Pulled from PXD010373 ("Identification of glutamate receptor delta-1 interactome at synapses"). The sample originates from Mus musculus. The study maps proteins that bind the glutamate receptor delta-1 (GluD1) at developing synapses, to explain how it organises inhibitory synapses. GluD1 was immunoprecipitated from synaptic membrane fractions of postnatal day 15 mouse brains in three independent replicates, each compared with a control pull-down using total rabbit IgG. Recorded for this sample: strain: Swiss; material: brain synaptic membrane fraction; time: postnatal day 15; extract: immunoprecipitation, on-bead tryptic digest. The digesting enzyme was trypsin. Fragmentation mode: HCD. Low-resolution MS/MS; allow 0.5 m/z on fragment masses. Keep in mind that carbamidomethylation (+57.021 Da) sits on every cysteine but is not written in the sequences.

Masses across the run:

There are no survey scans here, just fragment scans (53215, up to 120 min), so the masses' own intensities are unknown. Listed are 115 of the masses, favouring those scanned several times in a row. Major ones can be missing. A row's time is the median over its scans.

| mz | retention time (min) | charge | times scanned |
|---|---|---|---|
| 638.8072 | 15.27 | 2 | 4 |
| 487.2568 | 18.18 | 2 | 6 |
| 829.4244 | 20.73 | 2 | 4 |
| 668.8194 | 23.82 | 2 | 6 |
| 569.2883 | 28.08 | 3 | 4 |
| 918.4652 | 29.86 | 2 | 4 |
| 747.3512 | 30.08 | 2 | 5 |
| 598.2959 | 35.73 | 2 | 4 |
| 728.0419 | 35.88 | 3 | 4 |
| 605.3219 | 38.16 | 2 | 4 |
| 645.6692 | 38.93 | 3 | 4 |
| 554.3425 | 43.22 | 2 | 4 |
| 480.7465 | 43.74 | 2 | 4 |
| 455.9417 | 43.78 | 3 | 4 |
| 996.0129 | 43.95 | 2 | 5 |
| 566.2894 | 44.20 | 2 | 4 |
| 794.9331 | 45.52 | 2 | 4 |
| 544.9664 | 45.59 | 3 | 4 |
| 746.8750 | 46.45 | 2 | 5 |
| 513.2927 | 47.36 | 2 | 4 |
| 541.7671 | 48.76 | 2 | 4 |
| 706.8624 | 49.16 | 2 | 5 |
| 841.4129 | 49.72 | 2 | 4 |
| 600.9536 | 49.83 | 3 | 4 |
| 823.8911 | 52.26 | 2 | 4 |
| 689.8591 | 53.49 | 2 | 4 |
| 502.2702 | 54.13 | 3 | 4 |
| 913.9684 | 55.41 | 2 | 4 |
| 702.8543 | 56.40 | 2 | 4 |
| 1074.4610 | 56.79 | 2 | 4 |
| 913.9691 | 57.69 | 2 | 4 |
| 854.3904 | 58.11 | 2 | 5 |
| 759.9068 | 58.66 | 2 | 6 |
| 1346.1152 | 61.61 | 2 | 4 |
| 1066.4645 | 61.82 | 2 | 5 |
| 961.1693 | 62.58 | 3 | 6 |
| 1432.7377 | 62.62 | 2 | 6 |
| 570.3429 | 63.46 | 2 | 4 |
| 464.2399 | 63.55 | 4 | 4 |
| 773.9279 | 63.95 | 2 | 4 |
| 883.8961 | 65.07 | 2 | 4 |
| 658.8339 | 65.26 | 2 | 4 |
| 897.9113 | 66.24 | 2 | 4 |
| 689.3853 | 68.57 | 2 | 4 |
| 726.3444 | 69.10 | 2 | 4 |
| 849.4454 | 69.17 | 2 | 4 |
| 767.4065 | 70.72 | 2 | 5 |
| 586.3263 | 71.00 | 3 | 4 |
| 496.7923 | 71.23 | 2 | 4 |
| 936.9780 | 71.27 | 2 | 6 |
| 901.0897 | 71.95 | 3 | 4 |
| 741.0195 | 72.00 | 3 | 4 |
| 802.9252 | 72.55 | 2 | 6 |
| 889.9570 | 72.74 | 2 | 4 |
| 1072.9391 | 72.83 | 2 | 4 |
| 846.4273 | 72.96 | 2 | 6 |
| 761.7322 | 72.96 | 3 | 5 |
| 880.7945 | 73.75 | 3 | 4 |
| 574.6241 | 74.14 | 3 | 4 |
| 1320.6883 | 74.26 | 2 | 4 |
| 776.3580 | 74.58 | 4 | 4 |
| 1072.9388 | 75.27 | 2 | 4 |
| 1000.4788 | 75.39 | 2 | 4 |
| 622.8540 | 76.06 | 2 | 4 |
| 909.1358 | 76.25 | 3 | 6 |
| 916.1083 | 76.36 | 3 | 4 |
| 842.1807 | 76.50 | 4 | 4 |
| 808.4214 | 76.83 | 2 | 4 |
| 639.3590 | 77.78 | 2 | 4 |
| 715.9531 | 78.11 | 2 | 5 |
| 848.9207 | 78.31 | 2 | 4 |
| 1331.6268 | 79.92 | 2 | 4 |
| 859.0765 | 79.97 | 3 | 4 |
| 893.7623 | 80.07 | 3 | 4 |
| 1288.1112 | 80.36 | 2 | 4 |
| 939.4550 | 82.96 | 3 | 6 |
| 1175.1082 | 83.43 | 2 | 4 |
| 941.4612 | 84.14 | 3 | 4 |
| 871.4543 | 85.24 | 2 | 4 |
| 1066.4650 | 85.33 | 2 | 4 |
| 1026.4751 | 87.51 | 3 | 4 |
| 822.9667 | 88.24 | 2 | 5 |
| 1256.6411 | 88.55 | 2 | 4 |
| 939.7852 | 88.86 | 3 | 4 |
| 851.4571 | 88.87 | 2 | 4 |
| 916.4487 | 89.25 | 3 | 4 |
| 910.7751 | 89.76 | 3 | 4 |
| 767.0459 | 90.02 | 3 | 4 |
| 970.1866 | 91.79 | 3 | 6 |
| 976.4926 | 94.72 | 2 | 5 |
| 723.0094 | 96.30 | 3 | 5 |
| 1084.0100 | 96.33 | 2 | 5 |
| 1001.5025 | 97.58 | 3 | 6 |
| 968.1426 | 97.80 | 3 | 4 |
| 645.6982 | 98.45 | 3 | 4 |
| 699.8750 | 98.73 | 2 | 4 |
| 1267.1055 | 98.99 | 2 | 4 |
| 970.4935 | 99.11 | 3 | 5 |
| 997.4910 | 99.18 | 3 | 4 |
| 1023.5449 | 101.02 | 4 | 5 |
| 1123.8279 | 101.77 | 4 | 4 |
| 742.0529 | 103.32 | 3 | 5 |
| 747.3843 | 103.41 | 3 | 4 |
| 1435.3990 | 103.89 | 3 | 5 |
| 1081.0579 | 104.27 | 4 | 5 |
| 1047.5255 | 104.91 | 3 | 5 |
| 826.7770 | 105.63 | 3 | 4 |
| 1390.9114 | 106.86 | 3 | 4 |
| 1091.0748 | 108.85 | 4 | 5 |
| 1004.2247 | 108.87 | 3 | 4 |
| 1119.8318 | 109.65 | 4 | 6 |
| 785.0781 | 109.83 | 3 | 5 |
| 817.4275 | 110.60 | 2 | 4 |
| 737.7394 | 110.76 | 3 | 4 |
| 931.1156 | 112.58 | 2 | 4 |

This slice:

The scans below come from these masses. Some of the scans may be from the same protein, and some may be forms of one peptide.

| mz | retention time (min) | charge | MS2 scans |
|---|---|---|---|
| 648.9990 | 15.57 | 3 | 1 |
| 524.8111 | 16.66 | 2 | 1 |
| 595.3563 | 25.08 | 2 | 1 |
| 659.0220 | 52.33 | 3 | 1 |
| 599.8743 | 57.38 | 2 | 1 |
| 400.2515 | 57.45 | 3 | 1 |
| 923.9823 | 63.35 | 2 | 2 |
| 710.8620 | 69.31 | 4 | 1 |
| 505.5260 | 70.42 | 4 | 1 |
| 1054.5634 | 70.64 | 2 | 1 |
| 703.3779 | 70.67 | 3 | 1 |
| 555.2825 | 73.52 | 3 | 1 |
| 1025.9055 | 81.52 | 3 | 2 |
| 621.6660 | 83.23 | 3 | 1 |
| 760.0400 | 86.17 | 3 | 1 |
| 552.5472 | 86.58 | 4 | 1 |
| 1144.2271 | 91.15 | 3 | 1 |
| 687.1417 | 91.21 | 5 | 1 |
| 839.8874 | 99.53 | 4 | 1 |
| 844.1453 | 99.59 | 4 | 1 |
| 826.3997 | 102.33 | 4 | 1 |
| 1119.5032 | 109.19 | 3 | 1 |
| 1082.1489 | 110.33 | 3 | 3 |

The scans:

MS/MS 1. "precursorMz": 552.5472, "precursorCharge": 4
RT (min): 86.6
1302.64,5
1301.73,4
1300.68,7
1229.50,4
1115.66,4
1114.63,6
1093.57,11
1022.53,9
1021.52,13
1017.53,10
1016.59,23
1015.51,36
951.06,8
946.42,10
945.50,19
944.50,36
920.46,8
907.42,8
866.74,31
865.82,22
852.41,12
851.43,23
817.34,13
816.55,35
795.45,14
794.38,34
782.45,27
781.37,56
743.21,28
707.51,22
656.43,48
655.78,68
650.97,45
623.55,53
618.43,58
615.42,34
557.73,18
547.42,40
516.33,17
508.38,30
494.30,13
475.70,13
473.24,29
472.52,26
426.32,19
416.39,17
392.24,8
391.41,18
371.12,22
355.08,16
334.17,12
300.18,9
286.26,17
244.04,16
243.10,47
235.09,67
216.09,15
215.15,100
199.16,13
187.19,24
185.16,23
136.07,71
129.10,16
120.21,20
Interpreted peaks:
129.10: y1-H2O
136.07: Y immonium
215.15: a2
243.10: b2
286.26: y2-NH3
391.41: y6^2
416.39: y3
508.38: y8^2
547.42: b10^2 or y4
557.73: y9^2
615.42: y10^2
618.43: y5
623.55: y16^3 or b12-H2O^2
650.97: y11^2
655.78: y17^3
707.51: y12^2
743.21: y13^2
781.37: y6
782.45: y6 13C
794.38: b7
816.55: y14^2
865.82: y15^2
907.42: b8
944.50: y7
945.50: y7 13C
1015.51: y8
1016.59: y8 13C
1093.57: b10
1114.63: y9
1115.66: y9 13C
1229.50: y10
1300.68: y11
1301.73: y11 13C
Best hit: LEPHVFALADVAYYAMLRK (0.99)
Source protein: Unconventional myosin-IXb (Myo9b, Q9QY06)

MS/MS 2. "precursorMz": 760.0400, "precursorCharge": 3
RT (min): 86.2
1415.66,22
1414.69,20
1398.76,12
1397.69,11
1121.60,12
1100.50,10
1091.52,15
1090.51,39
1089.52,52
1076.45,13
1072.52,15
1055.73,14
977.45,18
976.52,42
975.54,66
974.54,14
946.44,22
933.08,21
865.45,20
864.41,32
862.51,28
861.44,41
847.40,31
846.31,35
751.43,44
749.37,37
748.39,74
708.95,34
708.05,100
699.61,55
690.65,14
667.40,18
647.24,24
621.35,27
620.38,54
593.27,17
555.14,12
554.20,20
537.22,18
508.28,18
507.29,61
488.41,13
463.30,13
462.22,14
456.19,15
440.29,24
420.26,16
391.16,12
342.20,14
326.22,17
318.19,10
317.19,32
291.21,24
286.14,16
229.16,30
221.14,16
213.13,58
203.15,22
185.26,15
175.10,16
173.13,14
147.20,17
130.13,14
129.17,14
Interpreted peaks:
129.17: y1-H2O
130.13: y1-NH3
147.20: y1
175.10: a2
203.15: b2
291.21: y3
317.19: b3
420.26: y4
488.41: y9^2
507.29: y5
508.28: y5 13C
593.27: b5
620.38: y6
621.35: y6 13C
647.24: b6-NH3
708.05: y13^2
748.39: y7
749.37: y7 13C
751.43: b7
861.44: y8
862.51: y8 13C
864.41: b8
865.45: b8 13C
975.54: y9
976.52: y9 13C
1072.52: y10-NH3
1076.45: b10
1089.52: y10
1090.51: y10 13C
1397.69: y13-NH3
1398.76: y13-NH3 13C
1414.69: y13
1415.66: y13 13C
Best hit: MANFEASLPDINNLQISEGSK (0.99)
Source protein: Protein furry homolog (Fry, E9Q8I9)

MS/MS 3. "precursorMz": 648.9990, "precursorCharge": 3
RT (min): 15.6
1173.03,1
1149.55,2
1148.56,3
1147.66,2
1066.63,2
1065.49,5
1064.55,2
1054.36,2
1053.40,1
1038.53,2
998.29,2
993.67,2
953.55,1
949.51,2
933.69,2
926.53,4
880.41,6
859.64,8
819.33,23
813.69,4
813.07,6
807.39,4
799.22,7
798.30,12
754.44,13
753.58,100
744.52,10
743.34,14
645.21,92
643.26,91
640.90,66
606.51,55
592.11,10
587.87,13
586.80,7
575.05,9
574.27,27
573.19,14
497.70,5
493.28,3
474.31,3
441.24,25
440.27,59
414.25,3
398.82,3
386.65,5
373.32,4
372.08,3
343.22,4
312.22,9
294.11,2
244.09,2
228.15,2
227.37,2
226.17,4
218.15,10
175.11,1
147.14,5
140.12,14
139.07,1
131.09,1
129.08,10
Interpreted peaks:
129.08: y1-H2O
147.14: y1
343.22: b3
372.08: y6^2
440.27: y3
573.19: b5
574.27: y10^2
643.26: prec-H2O^3
743.34: y6
753.58: b14^2
798.30: b7
799.22: b7 13C
813.07: b15-H2O^2
859.64: y15^2
880.41: y7
1065.49: b10
1066.63: b10 13C
1147.66: y10
Best hit: ARDTEPKPGLHGMDHRK (0.99)
Source protein: IQ motif and SEC7 domain-containing protein 1 (Iqsec1, Q8R0S2)

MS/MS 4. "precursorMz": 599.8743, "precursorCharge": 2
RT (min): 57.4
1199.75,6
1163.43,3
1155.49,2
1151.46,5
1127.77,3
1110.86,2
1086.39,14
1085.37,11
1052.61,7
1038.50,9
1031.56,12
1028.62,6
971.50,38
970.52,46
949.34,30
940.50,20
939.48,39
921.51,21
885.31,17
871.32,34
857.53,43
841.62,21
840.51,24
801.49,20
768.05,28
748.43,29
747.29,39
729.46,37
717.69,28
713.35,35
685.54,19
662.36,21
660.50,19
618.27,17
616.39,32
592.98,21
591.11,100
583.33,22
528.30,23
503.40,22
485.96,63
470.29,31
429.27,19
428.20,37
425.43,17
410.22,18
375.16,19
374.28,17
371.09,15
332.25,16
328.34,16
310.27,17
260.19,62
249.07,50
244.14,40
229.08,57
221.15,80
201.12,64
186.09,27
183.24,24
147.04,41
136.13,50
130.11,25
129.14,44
Interpreted peaks:
129.14: y1-H2O
147.04: y1
201.12: a2
229.08: b2
260.19: y2
375.16: y3
470.29: b4
485.96: y8^2
503.40: y4
583.33: b5
591.11: prec-H2O^2
616.39: y5
729.46: y6
840.51: y7-NH3
857.53: y7
921.51: b8-H2O
939.48: b8
940.50: b8 13C
970.52: y8
Best hit: EVIQILKDLK (0.99)
Source protein: Sodium/calcium exchanger 2 (Slc8a2, Q8K596)

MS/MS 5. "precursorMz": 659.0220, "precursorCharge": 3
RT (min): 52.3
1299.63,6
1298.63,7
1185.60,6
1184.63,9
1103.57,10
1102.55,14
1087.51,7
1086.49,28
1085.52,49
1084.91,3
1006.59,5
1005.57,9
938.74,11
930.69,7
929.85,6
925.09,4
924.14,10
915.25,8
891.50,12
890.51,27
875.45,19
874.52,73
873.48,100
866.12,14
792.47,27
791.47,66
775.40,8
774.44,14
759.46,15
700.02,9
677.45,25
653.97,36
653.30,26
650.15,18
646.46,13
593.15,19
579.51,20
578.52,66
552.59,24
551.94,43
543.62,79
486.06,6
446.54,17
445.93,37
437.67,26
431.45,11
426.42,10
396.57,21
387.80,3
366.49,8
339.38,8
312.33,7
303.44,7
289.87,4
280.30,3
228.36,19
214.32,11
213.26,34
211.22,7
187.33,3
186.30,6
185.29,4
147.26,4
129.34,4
Interpreted peaks:
147.26: y1
211.22: b2-NH3
289.87: y4^2
303.44: y2
339.38: y5^2
431.45: y3
445.93: y7^2
486.06: b8^2
543.62: b9^2
551.94: y9^2
578.52: y4
579.51: y4 13C
593.15: b10^2
646.46: b5
650.15: b11^2
653.30: prec-H2O^3
677.45: y5
759.46: b6
774.44: y6-NH3
775.40: y6-NH3 13C
791.47: y6
792.47: y6 13C
873.48: b7
890.51: y7
891.50: y7 13C
915.25: b15^2
938.74: y15^2
1005.57: y8
1006.59: y8 13C
1085.52: b9
1086.49: b9 13C
1102.55: y9
1103.57: y9 13C
1184.63: b10
1185.60: b10 13C
1298.63: b11
1299.63: b11 13C
Best hit: VQFRDLNPDVNVFQRK (0.99)
Source protein: V-type proton ATPase 116 kDa subunit a 1 (Atp6v0a1, Q9Z1G4)

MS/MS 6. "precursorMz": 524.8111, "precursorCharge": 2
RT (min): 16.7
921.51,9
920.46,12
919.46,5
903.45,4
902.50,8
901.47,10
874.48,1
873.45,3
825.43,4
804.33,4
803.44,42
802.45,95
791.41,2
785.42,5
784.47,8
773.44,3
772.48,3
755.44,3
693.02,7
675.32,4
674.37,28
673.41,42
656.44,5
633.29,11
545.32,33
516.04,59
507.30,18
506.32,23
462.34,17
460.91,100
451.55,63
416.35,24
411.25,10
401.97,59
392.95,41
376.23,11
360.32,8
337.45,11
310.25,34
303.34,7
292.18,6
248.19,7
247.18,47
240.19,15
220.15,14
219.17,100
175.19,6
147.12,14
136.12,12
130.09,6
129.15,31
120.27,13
Interpreted peaks:
129.15: y1-H2O
147.12: y1
219.17: a2
247.18: b2
303.34: y2
337.45: y5^2
376.23: b3
401.97: y6^2
416.35: y3
451.55: y7^2
516.04: prec-H2O^2
545.32: y4
633.29: b5
656.44: y5-NH3
673.41: y5
784.47: y6-H2O
802.45: y6
803.44: y6 13C
901.47: y7
902.50: b7
903.45: b7 13C
Best hit: FVEKEIRK (0.99)
Source protein: V-type proton ATPase 116 kDa subunit a 1 (Atp6v0a1, Q9Z1G4)

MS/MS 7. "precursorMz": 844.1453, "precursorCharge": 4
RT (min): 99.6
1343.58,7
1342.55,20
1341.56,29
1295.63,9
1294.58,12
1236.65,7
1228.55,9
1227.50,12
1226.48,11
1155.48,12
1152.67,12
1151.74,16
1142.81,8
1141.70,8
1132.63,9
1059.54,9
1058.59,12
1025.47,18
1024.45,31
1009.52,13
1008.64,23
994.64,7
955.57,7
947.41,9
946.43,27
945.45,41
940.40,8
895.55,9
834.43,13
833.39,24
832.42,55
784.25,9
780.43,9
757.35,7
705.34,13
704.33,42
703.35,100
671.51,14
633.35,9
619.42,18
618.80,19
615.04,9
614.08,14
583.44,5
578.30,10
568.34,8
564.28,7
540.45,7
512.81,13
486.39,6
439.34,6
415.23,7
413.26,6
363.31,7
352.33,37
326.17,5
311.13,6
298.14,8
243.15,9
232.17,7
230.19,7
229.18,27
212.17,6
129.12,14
Interpreted peaks:
212.17: b2-H2O
230.19: b2
232.17: y2
352.33: y6^2
363.31: y3
486.39: b4
512.81: b8^2
578.30: b9^2
614.08: b10^2
633.35: b5
671.51: b11^2
703.35: y6
704.33: y6 13C
780.43: b6
832.42: y7
833.39: y7 13C
895.55: b7
945.45: y8
946.43: y8 13C
1024.45: b8
1025.47: b8 13C
1058.59: y9
1059.54: y9 13C
1155.48: b9
1226.48: b10
1341.56: b11
1342.55: b11 13C
Best hit: KTQQFFDEMADP[+15.9949]DLLEESSSLLEPNEMGR as its M+1 isotope (0.70) / KTQQFFDEM[+15.9949]ADPDLLEESSSLLEPNEMGR as its M+1 isotope (0.15)
Source protein: a variant or close relative of V-type proton ATPase 116 kDa subunit a 1 (Atp6v0a1, Q9Z1G4)

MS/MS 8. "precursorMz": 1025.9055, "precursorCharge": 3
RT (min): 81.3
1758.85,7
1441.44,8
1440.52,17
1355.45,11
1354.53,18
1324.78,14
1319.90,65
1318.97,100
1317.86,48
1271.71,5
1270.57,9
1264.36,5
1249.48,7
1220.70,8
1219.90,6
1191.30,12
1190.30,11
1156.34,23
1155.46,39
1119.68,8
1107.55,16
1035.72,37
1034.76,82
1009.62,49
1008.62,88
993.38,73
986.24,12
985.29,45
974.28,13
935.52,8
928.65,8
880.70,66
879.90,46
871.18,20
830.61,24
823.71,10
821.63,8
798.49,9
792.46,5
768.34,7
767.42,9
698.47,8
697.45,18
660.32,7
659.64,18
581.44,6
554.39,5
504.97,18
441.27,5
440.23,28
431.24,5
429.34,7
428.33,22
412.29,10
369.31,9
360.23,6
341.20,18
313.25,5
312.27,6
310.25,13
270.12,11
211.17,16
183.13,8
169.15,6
Interpreted peaks: none
Best hit: no confident match

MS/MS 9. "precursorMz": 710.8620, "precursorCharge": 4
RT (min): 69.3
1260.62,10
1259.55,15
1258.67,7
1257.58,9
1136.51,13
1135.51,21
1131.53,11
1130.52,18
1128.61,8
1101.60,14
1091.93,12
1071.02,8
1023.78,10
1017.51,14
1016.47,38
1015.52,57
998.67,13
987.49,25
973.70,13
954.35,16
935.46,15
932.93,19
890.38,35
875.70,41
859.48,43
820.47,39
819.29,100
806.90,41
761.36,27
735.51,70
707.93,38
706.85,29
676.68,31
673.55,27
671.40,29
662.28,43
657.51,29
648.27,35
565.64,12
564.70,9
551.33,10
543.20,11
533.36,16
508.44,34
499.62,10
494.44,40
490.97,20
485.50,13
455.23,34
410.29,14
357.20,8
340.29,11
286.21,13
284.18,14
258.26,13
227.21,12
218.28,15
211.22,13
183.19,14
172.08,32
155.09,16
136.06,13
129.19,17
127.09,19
Interpreted peaks:
129.19: y1-H2O
136.06: Y immonium
155.09: b2-NH3
172.08: b2
284.18: y2
410.29: y7^2
508.44: b9^2 or y9^2
735.51: y13^2
819.29: y7
820.47: y7 13C
987.49: a9
1015.52: y9 or b9
1128.61: b10
1130.52: y10
1131.53: y10 13C
1257.58: b11
1258.67: b11 13C
1259.55: y11
1260.62: y11 13C
Best hit: GNVFLRQAEIENPLEDPVTGDYVHK (0.90)
Source protein: V-type proton ATPase 116 kDa subunit a 1 (Atp6v0a1, Q9Z1G4)

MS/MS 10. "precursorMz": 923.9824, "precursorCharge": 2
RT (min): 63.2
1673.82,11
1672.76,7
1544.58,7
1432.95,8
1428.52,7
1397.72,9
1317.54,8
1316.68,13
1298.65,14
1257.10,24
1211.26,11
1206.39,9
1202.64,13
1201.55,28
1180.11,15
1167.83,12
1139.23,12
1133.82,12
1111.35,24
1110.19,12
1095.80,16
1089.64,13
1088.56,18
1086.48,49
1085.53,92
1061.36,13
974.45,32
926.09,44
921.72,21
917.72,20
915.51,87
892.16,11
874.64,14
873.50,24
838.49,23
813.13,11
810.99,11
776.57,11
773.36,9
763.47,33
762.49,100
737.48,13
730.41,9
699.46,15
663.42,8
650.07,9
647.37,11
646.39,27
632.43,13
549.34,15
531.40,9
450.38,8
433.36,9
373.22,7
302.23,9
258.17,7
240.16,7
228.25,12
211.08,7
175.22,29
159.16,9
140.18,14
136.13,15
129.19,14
Compared with scan 5, the neutral mass is about 128.09 Da lighter. Recurring here: scan 5's b5, b7, b9 and b11. Shifted by that mass: that scan's y2 to 175.22 (y1 here), y4 to 450.38 (y3 here), y5 to 549.34 (y4 here), y6 to 663.42 (y5 here), y7 to 762.49 (y6 here).
Interpreted peaks:
175.22: y1
211.08: b2-NH3
228.25: b2
450.38: y3
531.40: b4
549.34: y4
646.39: b5
647.37: b5 13C
650.07: b11^2 or y11-H2O^2
663.42: y5
699.46: b12^2
762.49: y6
763.47: y6 13C
873.50: b7
974.45: y8
1085.53: b9
1086.48: b9 13C
1088.56: y9
1089.64: y9 13C
1201.55: y10
1202.64: y10 13C
1298.65: b11
1316.68: y11
1317.54: y11 13C
1397.72: b12
1672.76: b14
Best hit: VQFRDLNPDVNVFQR (0.99)
Source protein: V-type proton ATPase 116 kDa subunit a 1 (Atp6v0a1, Q9Z1G4)

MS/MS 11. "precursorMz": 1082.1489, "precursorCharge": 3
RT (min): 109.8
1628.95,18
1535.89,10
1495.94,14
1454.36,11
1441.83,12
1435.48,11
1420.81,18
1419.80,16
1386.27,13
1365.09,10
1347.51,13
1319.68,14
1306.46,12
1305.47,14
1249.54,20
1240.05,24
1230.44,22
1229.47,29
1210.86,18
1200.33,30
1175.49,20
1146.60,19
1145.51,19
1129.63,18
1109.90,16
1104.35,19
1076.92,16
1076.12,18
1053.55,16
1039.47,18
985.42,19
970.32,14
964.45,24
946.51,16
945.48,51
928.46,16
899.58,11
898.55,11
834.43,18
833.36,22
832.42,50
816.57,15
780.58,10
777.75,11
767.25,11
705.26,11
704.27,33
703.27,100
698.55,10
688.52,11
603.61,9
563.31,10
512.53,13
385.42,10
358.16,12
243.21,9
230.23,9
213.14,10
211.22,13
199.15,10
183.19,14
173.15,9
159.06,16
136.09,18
Interpreted peaks:
213.14: b2-NH3
230.23: b2
358.16: b3
703.27: y6
704.27: y6 13C
767.25: b6
832.42: y7
833.36: y7 13C
928.46: y8-NH3
945.48: y8
946.51: y8 13C
1076.12: prec-H2O^3
1145.51: y10
1175.49: y21^2
1229.47: b10
1230.44: b10 13C
1240.05: y22^2
1319.68: y12
1441.83: b25^2
1535.89: b27^2
Best hit: TQQFFDEM[+15.9949]ADPDLLEESSSLLEPNEMGR (0.90)
Source protein: a variant or close relative of V-type proton ATPase 116 kDa subunit a 1 (Atp6v0a1, Q9Z1G4)

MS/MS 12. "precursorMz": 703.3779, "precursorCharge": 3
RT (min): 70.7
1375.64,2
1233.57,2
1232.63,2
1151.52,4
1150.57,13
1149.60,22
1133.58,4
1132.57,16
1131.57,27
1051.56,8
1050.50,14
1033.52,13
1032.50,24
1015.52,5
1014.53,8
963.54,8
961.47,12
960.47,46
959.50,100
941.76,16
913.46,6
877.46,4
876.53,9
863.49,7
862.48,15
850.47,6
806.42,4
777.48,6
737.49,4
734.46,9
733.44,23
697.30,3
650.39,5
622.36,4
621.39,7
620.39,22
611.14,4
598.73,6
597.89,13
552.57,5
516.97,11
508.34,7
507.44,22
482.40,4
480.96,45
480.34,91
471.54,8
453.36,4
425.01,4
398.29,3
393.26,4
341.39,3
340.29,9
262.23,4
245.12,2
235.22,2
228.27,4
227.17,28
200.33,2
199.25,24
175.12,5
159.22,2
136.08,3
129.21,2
Interpreted peaks:
175.12: y1
199.25: a2
227.17: b2
262.23: y2
393.26: y3
480.34: y8^2
482.40: b9^2
507.44: y4
508.34: y4 13C
516.97: b10-H2O^2
620.39: y5
621.39: y5 13C
733.44: y6
734.46: y6 13C
777.48: b7
862.48: y7
863.49: y7 13C
876.53: b8
877.46: b8 13C
913.46: y16^2
941.76: y17^2
959.50: y8
960.47: y8 13C
963.54: b9
1032.50: b10-H2O
1033.52: b10-H2O 13C
1050.50: b10
1051.56: b10 13C
1131.57: b11-H2O
1132.57: b11-H2O 13C
1149.60: b11
1150.57: b11 13C
1232.63: y11
1233.57: y11 13C
1375.64: b13
Best hit: LIGQVHEVSSVPELLNMSR (0.99)
Source protein: Protein furry homolog (Fry, E9Q8I9)

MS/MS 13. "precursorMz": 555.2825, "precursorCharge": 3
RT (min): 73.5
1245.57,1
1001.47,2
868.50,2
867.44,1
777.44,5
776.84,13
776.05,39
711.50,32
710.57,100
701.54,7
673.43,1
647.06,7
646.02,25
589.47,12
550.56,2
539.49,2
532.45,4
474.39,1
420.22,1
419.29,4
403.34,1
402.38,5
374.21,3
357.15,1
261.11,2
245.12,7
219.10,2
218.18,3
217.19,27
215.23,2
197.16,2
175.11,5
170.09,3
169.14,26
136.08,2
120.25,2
Interpreted peaks:
175.11: y1
217.19: a2
245.12: b2
374.21: b3
402.38: y6^2
419.29: y3
420.22: y3 13C
532.45: y8^2
589.47: y9^2
646.02: y10^2
701.54: y11-H2O^2
710.57: y11^2
776.05: y12^2
1245.57: b10
Best hit: LMELNMEIRDMIR (0.99)
Source protein: Protein furry homolog (Fry, E9Q8I9)

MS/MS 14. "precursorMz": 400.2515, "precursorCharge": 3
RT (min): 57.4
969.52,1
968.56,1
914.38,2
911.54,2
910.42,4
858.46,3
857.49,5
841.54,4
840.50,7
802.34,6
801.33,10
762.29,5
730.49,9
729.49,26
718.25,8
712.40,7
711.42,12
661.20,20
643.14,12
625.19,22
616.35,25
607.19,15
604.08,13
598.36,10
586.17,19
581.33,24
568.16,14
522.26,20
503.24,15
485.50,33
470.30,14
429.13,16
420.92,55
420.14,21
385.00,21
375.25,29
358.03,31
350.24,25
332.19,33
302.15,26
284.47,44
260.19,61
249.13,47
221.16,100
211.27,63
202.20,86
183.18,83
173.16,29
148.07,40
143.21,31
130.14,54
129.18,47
Same neutral mass as scan 4, in a different charge state and at about the same time. The peaks in common include scan 4's y2, y3, y4, y5, y6 and y7.
Interpreted peaks:
129.18: y1-H2O
260.19: y2
375.25: y3
429.13: y7^2
470.30: b4 or b8^2
503.24: y4
598.36: y5-H2O
616.35: y5
729.49: y6
730.49: y6 13C
840.50: y7-NH3
841.54: y7-NH3 13C
857.49: y7
858.46: y7 13C
Best hit: EVIQILKDLK (0.99)
Source protein: Sodium/calcium exchanger 2 (Slc8a2, Q8K596)

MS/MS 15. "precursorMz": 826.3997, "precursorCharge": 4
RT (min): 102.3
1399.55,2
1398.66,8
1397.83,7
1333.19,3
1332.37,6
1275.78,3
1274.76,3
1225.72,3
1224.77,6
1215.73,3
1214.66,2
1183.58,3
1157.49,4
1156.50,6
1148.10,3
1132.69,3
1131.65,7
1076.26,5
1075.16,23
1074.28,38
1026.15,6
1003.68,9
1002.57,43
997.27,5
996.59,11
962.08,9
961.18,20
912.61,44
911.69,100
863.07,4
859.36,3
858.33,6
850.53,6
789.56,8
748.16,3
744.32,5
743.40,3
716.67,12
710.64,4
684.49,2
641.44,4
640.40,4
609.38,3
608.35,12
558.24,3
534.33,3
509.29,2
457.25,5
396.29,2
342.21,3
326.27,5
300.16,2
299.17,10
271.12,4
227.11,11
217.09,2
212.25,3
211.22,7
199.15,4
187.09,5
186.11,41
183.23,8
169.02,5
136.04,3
Interpreted peaks:
169.02: b2-NH3
186.11: b2
271.12: a3
299.17: b3
396.29: b4
509.29: b5
608.35: y5
609.38: y5 13C
640.40: b6
716.67: y18^3
789.56: y13^2
850.53: y7
863.07: y14^2
911.69: y15^2
961.18: y16^2
996.59: y26-NH3^3 or y26-H2O^3
1002.57: y26^3
1074.28: y18^2
1156.50: b11
1157.49: b11 13C
1332.37: y23^2
1397.83: y24^2
Best hit: ANIPIMDTGENPEVPFPRDMIDLEANFEK (0.99)
Source protein: V-type proton ATPase 116 kDa subunit a 1 (Atp6v0a1, Q9Z1G4)

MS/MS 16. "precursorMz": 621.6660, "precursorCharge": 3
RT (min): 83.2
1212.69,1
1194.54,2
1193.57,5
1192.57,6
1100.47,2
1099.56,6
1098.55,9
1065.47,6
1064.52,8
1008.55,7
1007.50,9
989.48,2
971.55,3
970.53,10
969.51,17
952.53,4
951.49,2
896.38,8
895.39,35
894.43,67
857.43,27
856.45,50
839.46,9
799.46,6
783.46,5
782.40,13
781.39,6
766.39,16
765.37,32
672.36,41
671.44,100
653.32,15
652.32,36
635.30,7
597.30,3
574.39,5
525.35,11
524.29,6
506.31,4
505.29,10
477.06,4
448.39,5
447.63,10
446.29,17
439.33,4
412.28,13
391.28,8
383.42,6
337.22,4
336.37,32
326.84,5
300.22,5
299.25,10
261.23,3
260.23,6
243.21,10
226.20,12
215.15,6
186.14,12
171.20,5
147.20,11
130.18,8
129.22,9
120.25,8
Interpreted peaks:
147.20: y1
226.20: b2-H2O
243.21: y2-NH3
260.23: y2
326.84: b5^2
336.37: y5^2
383.42: b6^2
446.29: y3
447.63: b7^2
505.29: b4
506.31: b4 13C
574.39: y4
635.30: b5-NH3
652.32: b5
653.32: b5 13C
671.44: y5
672.36: y5 13C
765.37: b6
766.39: b6 13C
781.39: y6-H2O
782.40: y6-NH3
783.46: y6-NH3 13C
799.46: y6
839.46: y7-NH3
856.45: y7
857.43: y7 13C
894.43: b7
895.39: b7 13C
952.53: y8-NH3
969.51: y8
970.53: y8 13C
989.48: b8-H2O
1007.50: b8
1008.55: b8 13C
1064.52: b9
1065.47: b9 13C
1098.55: y9
1099.56: y9 13C
1192.57: b10
1193.57: b10 13C
Best hit: KDNFFIELGQPQWLK (0.99)
Source protein: Sodium/calcium exchanger 2 (Slc8a2, Q8K596)

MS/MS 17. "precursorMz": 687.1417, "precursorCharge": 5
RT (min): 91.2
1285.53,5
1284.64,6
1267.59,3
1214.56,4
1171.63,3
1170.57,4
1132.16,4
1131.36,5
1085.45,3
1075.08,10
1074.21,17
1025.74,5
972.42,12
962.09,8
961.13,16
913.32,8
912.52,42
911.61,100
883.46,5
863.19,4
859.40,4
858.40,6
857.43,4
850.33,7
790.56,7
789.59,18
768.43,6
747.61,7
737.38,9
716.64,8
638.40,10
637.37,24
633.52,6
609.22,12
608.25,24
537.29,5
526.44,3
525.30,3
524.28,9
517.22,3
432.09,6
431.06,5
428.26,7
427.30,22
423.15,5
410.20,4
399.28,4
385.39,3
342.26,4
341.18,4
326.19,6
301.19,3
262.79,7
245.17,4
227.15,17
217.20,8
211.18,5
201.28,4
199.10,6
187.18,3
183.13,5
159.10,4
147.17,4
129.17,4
Interpreted peaks:
129.17: y1-H2O
147.17: y1
183.13: b2-NH3
262.79: b5^2
399.28: a4
410.20: b4-NH3
423.15: y3
427.30: b4
428.26: b4 13C
524.28: b5
525.30: b5 13C
537.29: y4
608.25: y5
609.22: y5 13C
637.37: b6
638.40: b6 13C
716.64: y18^3
737.38: y6
768.43: b7
789.59: y13^2
850.33: y7
883.46: b8
911.61: y15^2
961.13: y16^2
1074.21: y18^2
1170.57: b11
1171.63: b11 13C
1267.59: b12-NH3
1284.64: b12
1285.53: b12 13C
Best hit: KANIPIMDTGENPEVPFPRDMIDLEANFEK as its M+1 isotope (0.98)
Source protein: V-type proton ATPase 116 kDa subunit a 1 (Atp6v0a1, Q9Z1G4)

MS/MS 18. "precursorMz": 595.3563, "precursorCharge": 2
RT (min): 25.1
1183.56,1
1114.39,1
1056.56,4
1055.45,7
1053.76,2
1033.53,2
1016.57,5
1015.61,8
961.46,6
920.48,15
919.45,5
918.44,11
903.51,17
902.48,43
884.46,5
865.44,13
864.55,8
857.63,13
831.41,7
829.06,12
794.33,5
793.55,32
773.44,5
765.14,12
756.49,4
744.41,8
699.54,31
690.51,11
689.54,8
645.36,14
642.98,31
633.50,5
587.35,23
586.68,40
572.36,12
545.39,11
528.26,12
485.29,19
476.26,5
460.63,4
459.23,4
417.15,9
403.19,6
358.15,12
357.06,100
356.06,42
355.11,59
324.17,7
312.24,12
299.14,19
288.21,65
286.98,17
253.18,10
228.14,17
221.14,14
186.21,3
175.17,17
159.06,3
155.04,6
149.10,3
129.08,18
Interpreted peaks:
175.17: y1
253.18: b2-NH3
288.21: y2
417.15: y3 or b3
528.26: y4-NH3
545.39: y4
586.68: prec-H2O^2
645.36: b5
884.46: b7-H2O
902.48: b7
920.48: y7
1015.61: b8
1016.57: b8 13C
Best hit: LRFVEKEIR (0.99)
Source protein: V-type proton ATPase 116 kDa subunit a 1 (Atp6v0a1, Q9Z1G4)

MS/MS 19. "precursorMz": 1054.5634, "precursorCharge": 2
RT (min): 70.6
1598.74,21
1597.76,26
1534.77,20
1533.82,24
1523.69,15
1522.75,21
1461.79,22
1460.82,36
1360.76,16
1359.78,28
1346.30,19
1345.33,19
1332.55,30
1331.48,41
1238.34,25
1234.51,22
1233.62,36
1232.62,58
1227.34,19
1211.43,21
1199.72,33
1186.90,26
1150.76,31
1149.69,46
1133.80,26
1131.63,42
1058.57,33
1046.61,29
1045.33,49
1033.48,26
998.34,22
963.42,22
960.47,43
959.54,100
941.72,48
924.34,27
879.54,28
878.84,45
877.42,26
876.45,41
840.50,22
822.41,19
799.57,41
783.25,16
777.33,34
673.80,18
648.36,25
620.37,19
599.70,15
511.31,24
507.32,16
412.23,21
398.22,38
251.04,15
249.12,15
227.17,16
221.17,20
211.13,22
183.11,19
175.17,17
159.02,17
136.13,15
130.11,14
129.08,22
Same neutral mass as scan 12, in a different charge state and at about the same time. Recurring here: that scan's b8, b9, b11, y1, y4, y8, y11 and y17^2.
Interpreted peaks:
175.17: y1
227.17: b2
412.23: b4
507.32: y4
511.31: b5
620.37: y5 or a6
648.36: b6
777.33: b7
799.57: y14^2
876.45: b8
877.42: b8 13C
941.72: y17^2
959.54: y8
960.47: y8 13C
963.42: b9
998.34: y18^2
1033.48: b10-NH3
1045.33: prec-H2O^2
1058.57: y9
1131.63: b11-H2O
1149.69: b11
1150.76: b11 13C
1232.62: y11
1233.62: y11 13C
1331.48: y12
1332.55: y12 13C
1460.82: y13
1461.79: y13 13C
1597.76: y14
1598.74: y14 13C
Best hit: LIGQVHEVSSVPELLNMSR (0.99)
Source protein: Protein furry homolog (Fry, E9Q8I9)

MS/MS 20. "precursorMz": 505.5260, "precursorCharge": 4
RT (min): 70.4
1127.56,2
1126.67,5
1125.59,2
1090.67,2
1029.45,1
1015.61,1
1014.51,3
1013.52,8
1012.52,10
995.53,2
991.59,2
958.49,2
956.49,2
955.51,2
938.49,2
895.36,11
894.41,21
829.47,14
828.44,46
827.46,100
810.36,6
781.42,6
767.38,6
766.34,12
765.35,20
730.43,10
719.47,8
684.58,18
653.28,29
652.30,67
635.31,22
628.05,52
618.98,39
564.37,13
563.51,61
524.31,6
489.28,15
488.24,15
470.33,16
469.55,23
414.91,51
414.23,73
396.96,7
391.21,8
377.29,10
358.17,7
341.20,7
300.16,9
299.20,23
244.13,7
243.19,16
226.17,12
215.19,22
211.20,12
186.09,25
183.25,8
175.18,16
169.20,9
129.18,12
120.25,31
Against scan 16, the neutral mass is about 156.10 Da heavier. Recurring here: that scan's b5, b6 and b7. Shifted by that mass, divided by the ion's charge: scan 16's y4 to 730.43 (y5 here), y5 to 827.46 (y6 here), y5^2 to 414.23 (y6^2 here), y6 to 955.51 (y7 here), y7 to 1012.52 (y8 here).
Interpreted peaks:
120.25: F immonium
175.18: y1
226.17: b2-H2O
341.20: b3-NH3
358.17: b3
414.23: y6^2
488.24: b4-NH3
563.51: y9^2
618.98: y10-H2O^2
628.05: y10^2
635.31: b5-NH3
652.30: b5
653.28: b5 13C
684.58: y11^2
730.43: y5
765.35: b6
766.34: b6 13C
810.36: y6-NH3
827.46: y6
828.44: y6 13C
894.41: b7
895.36: b7 13C
938.49: y7-NH3
955.51: y7
956.49: y7 13C
995.53: y8-NH3
1012.52: y8
1013.52: y8 13C
1125.59: y9
Best hit: KDNFFIELGQPQWLKR (0.99)
Source protein: Sodium/calcium exchanger 2 (Slc8a2, Q8K596)

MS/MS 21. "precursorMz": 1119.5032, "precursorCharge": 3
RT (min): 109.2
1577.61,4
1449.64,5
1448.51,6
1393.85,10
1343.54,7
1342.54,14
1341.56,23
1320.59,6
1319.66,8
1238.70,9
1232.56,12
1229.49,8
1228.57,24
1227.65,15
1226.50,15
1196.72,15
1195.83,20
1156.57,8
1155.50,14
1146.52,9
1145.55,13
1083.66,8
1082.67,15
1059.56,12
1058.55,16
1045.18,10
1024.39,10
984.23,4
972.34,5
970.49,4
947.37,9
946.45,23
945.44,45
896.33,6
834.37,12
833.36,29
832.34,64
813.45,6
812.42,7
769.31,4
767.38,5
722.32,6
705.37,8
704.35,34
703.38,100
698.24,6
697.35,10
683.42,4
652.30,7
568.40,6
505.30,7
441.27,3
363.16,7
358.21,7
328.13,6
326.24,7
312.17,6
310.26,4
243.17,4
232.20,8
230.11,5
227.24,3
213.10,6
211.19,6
Interpreted peaks:
213.10: b2-NH3
230.11: b2
232.20: y2
358.21: b3
363.16: y3
505.30: b4
652.30: b5
703.38: y6
704.35: y6 13C
767.38: b6
832.34: y7
833.36: y7 13C
896.33: b7
945.44: y8
946.45: y8 13C
1024.39: b8
1058.55: y9
1059.56: y9 13C
1145.55: y10
1146.52: y10 13C
1155.50: b9
1156.57: b9 13C
1226.50: b10
1227.65: b10 13C
1232.56: y11
1319.66: y12
1320.59: y12 13C
1341.56: b11
1342.54: b11 13C
1577.61: y14
Best hit: TQQFFDEQMADPDLLEESSSLLEPNEMGR (0.99)
Source protein: a variant or close relative of V-type proton ATPase 116 kDa subunit a 1 (Atp6v0a1, Q9Z1G4)

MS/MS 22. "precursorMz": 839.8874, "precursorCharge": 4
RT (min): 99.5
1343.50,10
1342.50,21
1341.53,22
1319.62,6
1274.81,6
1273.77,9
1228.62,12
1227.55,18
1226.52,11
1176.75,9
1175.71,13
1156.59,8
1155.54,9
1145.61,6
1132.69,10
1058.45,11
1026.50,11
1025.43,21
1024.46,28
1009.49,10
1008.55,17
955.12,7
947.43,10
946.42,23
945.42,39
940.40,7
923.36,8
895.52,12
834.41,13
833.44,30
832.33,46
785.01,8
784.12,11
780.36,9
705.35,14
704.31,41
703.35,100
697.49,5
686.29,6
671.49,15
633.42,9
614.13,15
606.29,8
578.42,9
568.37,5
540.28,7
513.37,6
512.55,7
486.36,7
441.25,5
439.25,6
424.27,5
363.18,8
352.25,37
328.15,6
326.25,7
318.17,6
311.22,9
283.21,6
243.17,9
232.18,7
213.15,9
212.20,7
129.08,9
Compared with scan 11, this peptide measures about 112.10 Da heavier. Recurring here: that scan's y6, y7, y8, y10 and y12. Shifted by that mass: that scan's b10 to 1341.53 (b11 here).
Interpreted peaks:
212.20: b2-H2O
213.15: b2-NH3
232.18: y2
352.25: y6^2
363.18: y3
486.36: b4
578.42: b9^2
606.29: y5
633.42: b5
671.49: b11^2
686.29: y6-NH3
703.35: y6
704.31: y6 13C
780.36: b6
832.33: y7
833.44: y7 13C
895.52: b7
945.42: y8
946.42: y8 13C
955.12: b16^2
1008.55: y18^2
1024.46: b8
1025.43: b8 13C
1058.45: y9
1145.61: y10
1155.54: b9
1156.59: b9 13C
1226.52: b10
1319.62: y12
1341.53: b11
1342.50: b11 13C
Best hit: KTQQFFDEMADPDLLEESSSLLEPNEMGR (0.99)
Source protein: a variant or close relative of V-type proton ATPase 116 kDa subunit a 1 (Atp6v0a1, Q9Z1G4)

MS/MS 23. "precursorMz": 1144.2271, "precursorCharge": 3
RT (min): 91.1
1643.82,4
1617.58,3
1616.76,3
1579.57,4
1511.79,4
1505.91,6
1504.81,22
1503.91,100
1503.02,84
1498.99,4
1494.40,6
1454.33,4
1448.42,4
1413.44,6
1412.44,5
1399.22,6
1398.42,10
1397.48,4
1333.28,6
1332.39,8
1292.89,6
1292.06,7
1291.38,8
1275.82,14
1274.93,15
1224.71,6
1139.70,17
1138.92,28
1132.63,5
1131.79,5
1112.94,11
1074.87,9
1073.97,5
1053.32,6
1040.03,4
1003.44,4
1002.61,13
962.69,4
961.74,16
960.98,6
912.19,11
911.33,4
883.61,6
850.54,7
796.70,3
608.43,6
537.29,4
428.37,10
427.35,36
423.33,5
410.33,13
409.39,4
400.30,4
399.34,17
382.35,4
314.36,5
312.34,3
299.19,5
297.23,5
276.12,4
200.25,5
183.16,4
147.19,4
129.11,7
Relative to scan 15, the neutral mass is about 128.09 Da heavier. Recurring here: that scan's y5, y7, y16^2, y18^2, y23^2 and y26^3. Moved by the same mass: that scan's b2 to 314.36 (b3 here), b3 to 427.35 (b4 here).
Interpreted peaks:
129.11: y1-H2O
147.19: y1
183.16: b2-NH3
200.25: b2
276.12: y2
297.23: b3-NH3
314.36: b3
399.34: a4
409.39: b4-H2O
410.33: b4-NH3
423.33: y3
427.35: b4
428.37: b4 13C
537.29: y4
608.43: y5
850.54: y7
883.61: b8
960.98: y16^2
1002.61: y26^3
1040.03: y27^3
1073.97: y18^2
1274.93: y22^2
1291.38: b23^2
1332.39: y23^2
1412.44: b25^2
1454.33: y25^2
1503.02: y26^2
Best hit: KANIPIMDTGENPEVPFPRDMIDLEANFEK (0.99)
Source protein: V-type proton ATPase 116 kDa subunit a 1 (Atp6v0a1, Q9Z1G4)

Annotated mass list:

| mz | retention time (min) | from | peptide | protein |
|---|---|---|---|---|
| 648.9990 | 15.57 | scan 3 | ARDTEPKPGLHGMDHRK | Iqsec1 |
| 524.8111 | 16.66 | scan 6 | FVEKEIRK | Atp6v0a1 |
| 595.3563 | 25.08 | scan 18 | LRFVEKEIR | Atp6v0a1 |
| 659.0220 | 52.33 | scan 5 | VQFRDLNPDVNVFQRK | Atp6v0a1 |
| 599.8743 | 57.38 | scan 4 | EVIQILKDLK | Slc8a2 |
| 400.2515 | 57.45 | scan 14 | EVIQILKDLK | Slc8a2 |
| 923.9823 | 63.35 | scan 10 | VQFRDLNPDVNVFQR | Atp6v0a1 |
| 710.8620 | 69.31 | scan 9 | GNVFLRQAEIENPLEDPVTGDYVHK | Atp6v0a1 |
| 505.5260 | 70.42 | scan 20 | KDNFFIELGQPQWLKR | Slc8a2 |
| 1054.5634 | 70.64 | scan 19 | LIGQVHEVSSVPELLNMSR | Fry |
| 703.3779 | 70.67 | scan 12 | LIGQVHEVSSVPELLNMSR | Fry |
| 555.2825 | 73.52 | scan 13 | LMELNMEIRDMIR | Fry |
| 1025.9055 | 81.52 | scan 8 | unknown | - |
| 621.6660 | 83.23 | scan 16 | KDNFFIELGQPQWLK | Slc8a2 |
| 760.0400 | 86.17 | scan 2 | MANFEASLPDINNLQISEGSK | Fry |
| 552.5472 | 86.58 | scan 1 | LEPHVFALADVAYYAMLRK | Myo9b |
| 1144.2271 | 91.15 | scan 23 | KANIPIMDTGENPEVPFPRDMIDLEANFEK | Atp6v0a1 |
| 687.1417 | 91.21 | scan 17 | KANIPIMDTGENPEVPFPRDMIDLEANFEK as its M+1 isotope | Atp6v0a1 |
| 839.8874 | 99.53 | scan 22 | KTQQFFDEMADPDLLEESSSLLEPNEMGR | a variant or close relative of Atp6v0a1 |
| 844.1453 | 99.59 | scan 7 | KTQQFFDEMADP[+15.9949]DLLEESSSLLEPNEMGR as its M+1 isotope (site uncertain) | a variant or close relative of Atp6v0a1 |
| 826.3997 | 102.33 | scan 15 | ANIPIMDTGENPEVPFPRDMIDLEANFEK | Atp6v0a1 |
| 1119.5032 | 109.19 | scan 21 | TQQFFDEQMADPDLLEESSSLLEPNEMGR | a variant or close relative of Atp6v0a1 |
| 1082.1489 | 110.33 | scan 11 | TQQFFDEM[+15.9949]ADPDLLEESSSLLEPNEMGR | a variant or close relative of Atp6v0a1 |

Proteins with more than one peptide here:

- Scans 2, 12, 13 and 19: 3 peptides of Protein furry homolog (Fry, E9Q8I9). These scans cover residues 2580-2600, 2855-2873 and 2986-2998 of its 3020 residues.
- Scans 4, 14, 16 and 20: 3 peptides of Sodium/calcium exchanger 2 (Slc8a2, Q8K596). These scans cover residues 314-323 and 604-619 of its 921 residues.
- Scans 5, 6, 7, 9, 10, 11, 15, 17, 18, 21, 22 and 23: 10 peptides of V-type proton ATPase 116 kDa subunit a 1 (Atp6v0a1, Q9Z1G4) or of its close relatives.